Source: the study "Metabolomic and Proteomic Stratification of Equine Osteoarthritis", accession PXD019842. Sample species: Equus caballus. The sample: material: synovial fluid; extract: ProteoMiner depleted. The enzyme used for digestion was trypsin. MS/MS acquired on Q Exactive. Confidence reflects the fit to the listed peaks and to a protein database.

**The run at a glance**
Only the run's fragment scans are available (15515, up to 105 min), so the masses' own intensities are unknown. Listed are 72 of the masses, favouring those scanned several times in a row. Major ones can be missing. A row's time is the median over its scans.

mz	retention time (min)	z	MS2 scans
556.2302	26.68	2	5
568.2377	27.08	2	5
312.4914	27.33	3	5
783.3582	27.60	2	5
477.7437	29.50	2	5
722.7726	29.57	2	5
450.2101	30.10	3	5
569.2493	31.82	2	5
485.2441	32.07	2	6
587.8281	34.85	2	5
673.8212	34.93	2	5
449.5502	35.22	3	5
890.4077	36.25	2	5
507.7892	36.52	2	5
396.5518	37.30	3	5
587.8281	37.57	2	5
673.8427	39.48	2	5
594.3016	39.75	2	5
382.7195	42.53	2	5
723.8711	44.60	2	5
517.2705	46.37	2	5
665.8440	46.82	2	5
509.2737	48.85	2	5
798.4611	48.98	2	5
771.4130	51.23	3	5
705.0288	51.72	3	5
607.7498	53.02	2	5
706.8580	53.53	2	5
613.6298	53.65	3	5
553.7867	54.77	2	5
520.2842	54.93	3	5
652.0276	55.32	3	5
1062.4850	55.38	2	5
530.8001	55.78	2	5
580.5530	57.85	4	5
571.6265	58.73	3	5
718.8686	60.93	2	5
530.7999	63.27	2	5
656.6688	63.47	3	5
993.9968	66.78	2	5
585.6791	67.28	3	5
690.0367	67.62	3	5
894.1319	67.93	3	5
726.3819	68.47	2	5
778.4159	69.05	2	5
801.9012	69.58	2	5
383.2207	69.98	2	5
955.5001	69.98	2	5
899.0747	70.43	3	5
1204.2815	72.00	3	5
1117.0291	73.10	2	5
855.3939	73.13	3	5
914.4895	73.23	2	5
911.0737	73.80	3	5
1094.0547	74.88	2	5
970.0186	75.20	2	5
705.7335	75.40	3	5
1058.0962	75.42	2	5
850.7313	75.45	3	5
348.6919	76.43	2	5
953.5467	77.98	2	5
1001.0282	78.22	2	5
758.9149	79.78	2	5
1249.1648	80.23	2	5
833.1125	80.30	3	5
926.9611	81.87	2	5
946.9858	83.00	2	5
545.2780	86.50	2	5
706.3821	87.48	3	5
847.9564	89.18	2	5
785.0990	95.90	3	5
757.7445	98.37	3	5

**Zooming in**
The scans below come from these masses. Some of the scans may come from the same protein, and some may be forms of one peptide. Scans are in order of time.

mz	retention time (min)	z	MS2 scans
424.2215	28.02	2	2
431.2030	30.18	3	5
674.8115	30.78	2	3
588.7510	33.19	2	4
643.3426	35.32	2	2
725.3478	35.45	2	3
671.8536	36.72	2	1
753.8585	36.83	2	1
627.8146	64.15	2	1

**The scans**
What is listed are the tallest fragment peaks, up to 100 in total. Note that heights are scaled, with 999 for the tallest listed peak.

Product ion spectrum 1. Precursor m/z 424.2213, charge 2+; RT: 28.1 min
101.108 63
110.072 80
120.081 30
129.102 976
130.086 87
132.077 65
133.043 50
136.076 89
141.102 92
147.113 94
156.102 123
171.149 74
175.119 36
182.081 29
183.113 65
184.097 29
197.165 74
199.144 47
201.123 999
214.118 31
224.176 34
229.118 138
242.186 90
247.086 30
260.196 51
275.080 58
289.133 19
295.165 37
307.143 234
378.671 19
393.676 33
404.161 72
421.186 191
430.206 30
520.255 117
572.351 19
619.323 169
Explained peaks: 101.108 is immonium K, 129.102 is y(1)-H2O, 130.086 is y(1)-NH3, 133.043 is immonium C(cam), 147.113 is y(1), 171.149 is int VV-CO, 199.144 is int VV, 201.123 is a(2), 214.118 is int VN, 229.118 is b(2), 247.086 is int NC(cam)-CO, 275.080 is int NC(cam), 289.133 is y(2)-H2O, 307.143 is y(2), 404.161 is y(3)-NH3, 421.186 is y(3), 520.255 is y(4), 619.323 is y(5)
Match: DIVVNC(cam)K - 99%
Protein: Histidine-rich glycoprotein (hrg, A0A915VF08)

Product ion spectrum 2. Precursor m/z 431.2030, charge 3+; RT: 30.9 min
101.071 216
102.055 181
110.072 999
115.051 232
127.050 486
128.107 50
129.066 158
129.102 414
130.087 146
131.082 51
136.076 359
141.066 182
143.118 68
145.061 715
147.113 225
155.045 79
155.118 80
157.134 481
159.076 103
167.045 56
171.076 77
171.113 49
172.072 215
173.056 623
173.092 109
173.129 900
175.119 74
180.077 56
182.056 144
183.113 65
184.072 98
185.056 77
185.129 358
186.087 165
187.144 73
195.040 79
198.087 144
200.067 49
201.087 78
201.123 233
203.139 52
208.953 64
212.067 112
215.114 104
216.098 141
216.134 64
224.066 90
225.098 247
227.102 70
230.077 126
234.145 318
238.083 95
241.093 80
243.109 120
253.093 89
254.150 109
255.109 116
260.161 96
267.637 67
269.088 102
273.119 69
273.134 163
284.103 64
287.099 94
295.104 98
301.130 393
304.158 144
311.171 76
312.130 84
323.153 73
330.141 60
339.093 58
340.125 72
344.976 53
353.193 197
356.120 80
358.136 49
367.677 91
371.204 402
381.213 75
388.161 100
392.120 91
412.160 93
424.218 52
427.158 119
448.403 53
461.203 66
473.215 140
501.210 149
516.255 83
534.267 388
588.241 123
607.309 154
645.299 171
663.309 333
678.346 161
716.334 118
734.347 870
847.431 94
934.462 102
Explained peaks: 101.071 is int GA-CO, 102.055 is immonium E, 110.072 is immonium H, 115.051 is int GG, 129.066 is int GA, 129.102 is y(1)-H2O, 130.087 is y(1)-NH3, 131.082 is int AS-CO, 136.076 is immonium Y, 141.066 is int AS-H2O, 145.061 is a(2), 147.113 is y(1), 155.045 is b(2)-H2O, 157.134 is int LA-CO, 159.076 is int AS, 172.072 is int GGG, 173.056 is b(2), 173.092 is int AE-CO, 173.129 is int SL-CO, 183.113 is int SL-H2O, 185.129 is int LA, 186.087 is int GGA, 198.087 is int GAS-H2O, 201.087 is int AE, 201.123 is int SL, 212.067 is b(3)-H2O, 216.098 is int GAS, 216.134 is y(2)-H2O, 225.098 is int HS, 230.077 is b(3), 234.145 is y(2), 243.109 is int GGGA, 267.637 is y(4)++, 269.088 is b(4)-H2O, 273.119 is int GGAS, 273.134 is int YH-CO, 287.099 is b(4), 301.130 is int YH, 323.153 is y(5)-H2O++, 330.141 is a(5), 340.125 is b(5)-H2O, 353.193 is y(3)-H2O, 358.136 is b(5), 367.677 is y(6)++, 371.204 is y(3), 388.161 is int YHS, 424.218 is y(7)++, 427.158 is b(6)-H2O, 501.210 is int AEYH, 516.255 is y(4)-H2O, 534.267 is y(4), 645.299 is y(5)-H2O, 663.309 is y(5), 716.334 is y(6)-H2O, 734.347 is y(6), 847.431 is y(7), 934.462 is y(8)
Match: DGGGASLAEYHSK - 99%
Protein: Apolipoprotein A-I (APOA1, A0A9L0RR06)

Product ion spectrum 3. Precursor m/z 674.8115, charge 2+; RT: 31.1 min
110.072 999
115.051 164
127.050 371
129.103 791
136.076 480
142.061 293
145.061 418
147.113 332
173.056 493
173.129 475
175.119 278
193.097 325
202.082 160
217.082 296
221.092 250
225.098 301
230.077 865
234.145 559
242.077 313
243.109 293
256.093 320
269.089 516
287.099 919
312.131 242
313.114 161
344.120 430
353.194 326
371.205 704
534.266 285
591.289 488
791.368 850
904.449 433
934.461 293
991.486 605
Relative to scan 2, this peptide measures about 57.02 Da heavier. The peaks in common include scan 2's b(2), b(3), b(4), y(1), y(2), y(3) and y(4). Shifted by that mass: scan 2's y(6) to 791.368, y(7) to 904.449, y(8) to 991.486.
Explained peaks: 110.072 is immonium H, 115.051 is int GG, 129.103 is y(1)-H2O, 136.076 is immonium Y, 145.061 is a(2), 147.113 is y(1), 173.056 is b(2), 202.082 is a(3), 225.098 is int HS, 230.077 is b(3), 234.145 is y(2), 243.109 is int GGGA, 269.089 is b(4)-H2O, 287.099 is b(4), 353.194 is y(3)-H2O, 371.205 is y(3), 534.266 is y(4), 791.368 is y(6), 904.449 is y(7), 991.486 is y(8)
Match: DGGGASLAE(cam)YHSK - 65%
Protein: Apolipoprotein A-I (APOA1, A0A9L0RR06), if the peptide is right

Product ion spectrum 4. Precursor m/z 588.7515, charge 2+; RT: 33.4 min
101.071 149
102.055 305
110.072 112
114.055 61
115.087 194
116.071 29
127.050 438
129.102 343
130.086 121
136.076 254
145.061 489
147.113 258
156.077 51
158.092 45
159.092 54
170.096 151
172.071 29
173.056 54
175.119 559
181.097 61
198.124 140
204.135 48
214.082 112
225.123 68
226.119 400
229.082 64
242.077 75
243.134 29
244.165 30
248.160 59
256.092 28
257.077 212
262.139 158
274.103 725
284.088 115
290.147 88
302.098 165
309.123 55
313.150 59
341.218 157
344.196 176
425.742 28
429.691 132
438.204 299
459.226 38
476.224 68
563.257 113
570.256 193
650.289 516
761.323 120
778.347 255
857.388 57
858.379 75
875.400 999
Explained peaks: 101.071 is immonium Q, 102.055 is immonium E, 145.061 is a(2), 158.092 is y(1)-NH3, 159.092 is immonium W, 173.056 is b(2), 175.119 is y(1), 198.124 is int PQ-CO, 226.119 is int PQ, 274.103 is a(3), 284.088 is b(3)-H2O, 290.147 is y(2), 302.098 is b(3), 313.150 is int PQS, 429.691 is y(7)-NH3++, 438.204 is y(7)++, 476.224 is y(3), 563.257 is y(4), 650.289 is y(5), 761.323 is y(6)-NH3, 778.347 is y(6), 857.388 is y(7)-H2O, 858.379 is y(7)-NH3, 875.400 is y(7)
Match: GDEPQSSWDR - 99%
Protein: Apolipoprotein A-I (APOA1, A0A9L0RR06)

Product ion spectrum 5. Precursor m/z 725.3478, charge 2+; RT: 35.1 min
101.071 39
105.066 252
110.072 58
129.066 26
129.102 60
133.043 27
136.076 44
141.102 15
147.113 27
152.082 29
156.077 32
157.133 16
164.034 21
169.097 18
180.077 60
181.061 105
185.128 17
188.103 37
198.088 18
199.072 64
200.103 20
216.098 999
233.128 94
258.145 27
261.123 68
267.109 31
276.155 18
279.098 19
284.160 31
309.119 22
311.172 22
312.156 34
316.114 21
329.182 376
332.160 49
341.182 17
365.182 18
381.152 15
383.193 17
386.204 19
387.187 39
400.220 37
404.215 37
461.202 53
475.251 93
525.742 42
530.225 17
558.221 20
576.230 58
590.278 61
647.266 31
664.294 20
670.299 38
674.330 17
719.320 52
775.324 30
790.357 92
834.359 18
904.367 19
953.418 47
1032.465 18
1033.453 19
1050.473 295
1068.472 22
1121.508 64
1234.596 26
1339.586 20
Explained peaks: 101.071 is immonium Q, 129.102 is y(1)-H2O, 136.076 is immonium Y, 141.102 is int AP-CO, 147.113 is y(1), 157.133 is int LA-CO, 169.097 is int AP, 185.128 is int LA, 188.103 is a(2), 198.088 is b(2)-H2O, 199.072 is b(2)-NH3, 200.103 is int AQ, 216.098 is b(2), 233.128 is int PY-CO, 258.145 is y(2)-H2O, 261.123 is int PY, 276.155 is y(2), 311.172 is b(3)-H2O, 312.156 is b(3)-NH3, 316.114 is int AED, 329.182 is b(3), 332.160 is int APY, 383.193 is b(4)-NH3, 386.204 is y(3)-H2O, 387.187 is y(3)-NH3, 400.220 is b(4), 404.215 is y(3), 461.202 is int PYAE, 475.251 is y(4), 525.742 is y(9)++, 576.230 is int PYAED, 590.278 is y(5), 647.266 is int PYAEDA, 719.320 is y(6), 790.357 is y(7), 953.418 is y(8), 1032.465 is y(9)-H2O, 1033.453 is y(9)-NH3, 1050.473 is y(9), 1121.508 is y(10), 1234.596 is y(11)
Match: SQLAPYAEDAQEK - 99%
Protein: Apolipoprotein A-IV (APOA4, A0A5F5PEE6)

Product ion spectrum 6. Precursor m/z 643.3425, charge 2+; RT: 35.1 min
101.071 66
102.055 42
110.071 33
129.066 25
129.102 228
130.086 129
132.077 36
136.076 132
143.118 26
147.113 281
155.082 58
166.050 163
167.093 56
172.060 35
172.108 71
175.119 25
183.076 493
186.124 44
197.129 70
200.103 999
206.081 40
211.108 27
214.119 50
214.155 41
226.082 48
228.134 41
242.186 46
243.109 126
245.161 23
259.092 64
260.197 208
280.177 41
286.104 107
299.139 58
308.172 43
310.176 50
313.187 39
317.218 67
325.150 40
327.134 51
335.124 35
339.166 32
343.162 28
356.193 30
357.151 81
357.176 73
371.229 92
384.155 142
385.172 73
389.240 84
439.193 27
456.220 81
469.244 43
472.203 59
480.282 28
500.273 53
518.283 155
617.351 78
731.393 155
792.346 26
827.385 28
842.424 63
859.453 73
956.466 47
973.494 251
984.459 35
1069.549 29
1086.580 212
Explained peaks: 101.071 is immonium Q, 102.055 is immonium E, 129.102 is y(1)-H2O, 130.086 is y(1)-NH3, 147.113 is y(1), 172.108 is a(2), 183.076 is b(2)-NH3, 186.124 is int NV-CO, 200.103 is b(2), 214.119 is int NV, 228.134 is int IN, 242.186 is y(2)-H2O, 243.109 is int NQ, 259.092 is int EE, 260.197 is y(2), 313.187 is b(3), 325.150 is int NVE-H2O, 343.162 is int NVE, 356.193 is int QIN, 357.151 is int NQN, 371.229 is y(3)-H2O, 389.240 is y(3), 456.220 is int NQNV, 472.203 is int NVEE, 500.273 is y(4)-H2O, 518.283 is y(4), 617.351 is y(5), 731.393 is y(6), 842.424 is y(7)-NH3, 859.453 is y(7), 956.466 is y(8)-NH3, 973.494 is y(8), 1069.549 is y(9)-NH3, 1086.580 is y(9)
Match: AQINQNVEELK - 99%
Protein: Apolipoprotein A-IV (APOA4, A0A5F5PEE6)

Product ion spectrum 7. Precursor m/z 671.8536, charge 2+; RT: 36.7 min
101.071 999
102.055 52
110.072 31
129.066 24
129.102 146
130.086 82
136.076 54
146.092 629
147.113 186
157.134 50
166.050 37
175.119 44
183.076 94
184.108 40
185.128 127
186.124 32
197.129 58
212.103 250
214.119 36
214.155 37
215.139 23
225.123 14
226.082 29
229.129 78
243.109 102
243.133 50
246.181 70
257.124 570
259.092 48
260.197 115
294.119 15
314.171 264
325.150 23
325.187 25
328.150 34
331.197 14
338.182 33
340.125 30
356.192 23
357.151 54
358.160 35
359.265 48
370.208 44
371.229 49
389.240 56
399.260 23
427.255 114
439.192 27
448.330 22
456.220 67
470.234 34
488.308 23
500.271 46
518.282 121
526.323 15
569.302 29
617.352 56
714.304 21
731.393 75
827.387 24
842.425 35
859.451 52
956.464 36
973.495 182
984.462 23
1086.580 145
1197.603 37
Against scan 6, the neutral mass is about 57.02 Da heavier. Recurring here: scan 6's y(2), y(3), y(4), y(5), y(6), y(7), y(8) and y(9). Shifted by that mass: scan 6's b(2) to 257.124, b(3) to 370.208.
Explained peaks: 101.071 is a(1), 102.055 is immonium E, 129.066 is b(1), 129.102 is y(1)-H2O, 130.086 is y(1)-NH3, 147.113 is y(1), 186.124 is int NV-CO, 214.119 is int NV, 215.139 is int EL-CO, 225.123 is int EL-H2O, 229.129 is a(2), 243.109 is int NQ, 243.133 is int EL, 257.124 is b(2), 259.092 is int EE, 260.197 is y(2), 356.192 is int QIN, 357.151 is int NQN, 358.160 is int VEE, 370.208 is b(3), 371.229 is y(3)-H2O, 389.240 is y(3), 456.220 is int NQNV, 470.234 is int INQN, 500.271 is y(4)-H2O, 518.282 is y(4), 617.352 is y(5), 731.393 is y(6), 842.425 is y(7)-NH3, 859.451 is y(7), 956.464 is y(8)-NH3, 973.495 is y(8), 1086.580 is y(9), 1197.603 is y(10)-NH3
Match: (cam)-AQINQNVEELK - 90%
Protein: Apolipoprotein A-IV (APOA4, A0A5F5PEE6)

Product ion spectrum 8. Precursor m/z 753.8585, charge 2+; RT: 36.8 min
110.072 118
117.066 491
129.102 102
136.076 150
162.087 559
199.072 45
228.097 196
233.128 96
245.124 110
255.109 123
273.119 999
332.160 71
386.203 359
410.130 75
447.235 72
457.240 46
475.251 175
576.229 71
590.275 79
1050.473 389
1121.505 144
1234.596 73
Explained peaks: 117.066 is a(1), 129.102 is y(1)-H2O, 136.076 is immonium Y, 245.124 is a(2), 255.109 is b(2)-H2O, 273.119 is b(2), 332.160 is int APY, 386.203 is b(3), 457.240 is b(4), 475.251 is y(4), 576.229 is int PYAED, 590.275 is y(5), 1050.473 is y(9), 1121.505 is y(10), 1234.596 is y(11)
Match: (cam)-SQLAPYAEDAQEK - 40%
Protein: Apolipoprotein A-IV (APOA4, A0A5F5PEE6), if the peptide is right

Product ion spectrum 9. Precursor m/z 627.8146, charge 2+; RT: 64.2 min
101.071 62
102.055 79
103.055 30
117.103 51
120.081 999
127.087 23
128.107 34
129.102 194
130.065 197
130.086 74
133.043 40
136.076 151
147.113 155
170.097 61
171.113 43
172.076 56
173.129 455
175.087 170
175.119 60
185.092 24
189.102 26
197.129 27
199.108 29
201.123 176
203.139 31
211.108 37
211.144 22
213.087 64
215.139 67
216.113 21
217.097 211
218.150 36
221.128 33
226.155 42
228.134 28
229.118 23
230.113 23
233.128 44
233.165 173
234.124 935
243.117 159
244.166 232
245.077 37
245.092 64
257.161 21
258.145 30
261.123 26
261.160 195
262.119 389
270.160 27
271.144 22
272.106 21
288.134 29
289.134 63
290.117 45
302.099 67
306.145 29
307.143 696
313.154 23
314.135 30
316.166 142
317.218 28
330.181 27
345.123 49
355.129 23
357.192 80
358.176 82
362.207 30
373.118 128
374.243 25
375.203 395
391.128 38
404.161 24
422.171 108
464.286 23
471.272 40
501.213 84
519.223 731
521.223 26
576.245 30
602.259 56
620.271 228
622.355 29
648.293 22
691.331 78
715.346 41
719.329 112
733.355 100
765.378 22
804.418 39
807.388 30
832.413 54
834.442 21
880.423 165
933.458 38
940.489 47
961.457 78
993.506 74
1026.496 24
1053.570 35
Explained peaks: 120.081 is immonium F, 129.102 is y(1)-H2O, 130.086 is y(1)-NH3, 133.043 is immonium C(cam), 147.113 is y(1), 171.113 is int TP-CO, 185.092 is int PD-CO, 197.129 is int LT-H2O, 199.108 is int TP, 213.087 is int PD, 215.139 is int LT, 233.165 is int FL-CO, 234.124 is a(2), 245.092 is b(2)-NH3, 261.160 is int FL, 262.119 is b(2), 289.134 is y(2)-H2O, 290.117 is y(2)-NH3, 307.143 is y(2), 314.135 is int TPD, 357.192 is b(3)-H2O, 358.176 is b(3)-NH3, 362.207 is int FLT, 373.118 is int PDC(cam), 374.243 is int LFL, 375.203 is b(3), 404.161 is y(3)-H2O, 422.171 is y(3), 501.213 is y(4)-H2O, 519.223 is y(4), 602.259 is y(5)-H2O, 620.271 is y(5), 715.346 is y(6)-H2O, 733.355 is y(6), 880.423 is y(7), 993.506 is y(8)
Match: NFLFLTPDC(cam)K - 99%
Protein: Thiol proteinase inhibitor (KNG1, A0A5F5PUE2)

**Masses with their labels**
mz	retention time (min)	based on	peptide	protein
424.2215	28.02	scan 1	DIVVNC(cam)K	hrg
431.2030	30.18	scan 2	DGGGASLAEYHSK	APOA1
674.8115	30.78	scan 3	DGGGASLAE(cam)YHSK (uncertain)	APOA1, if the peptide is right
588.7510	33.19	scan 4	GDEPQSSWDR	APOA1
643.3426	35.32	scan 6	AQINQNVEELK	APOA4
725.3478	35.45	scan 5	SQLAPYAEDAQEK	APOA4
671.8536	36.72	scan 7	(cam)-AQINQNVEELK	APOA4
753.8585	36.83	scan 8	(cam)-SQLAPYAEDAQEK (only a guess)	APOA4, if the peptide is right
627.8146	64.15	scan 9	NFLFLTPDC(cam)K	KNG1

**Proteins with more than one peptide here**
- Scans 2 and 4: 2 peptides of Apolipoprotein A-I (APOA1, A0A9L0RR06). These scans cover residues 24-33 and 191-203 of its 251 residues. Scan 3 may belong here too.
- Scans 5, 6 and 7: 2 peptides of Apolipoprotein A-IV (APOA4, A0A5F5PEE6). These scans cover residues 188-198 and 221-233 of its 381 residues. Scan 8 may belong here too.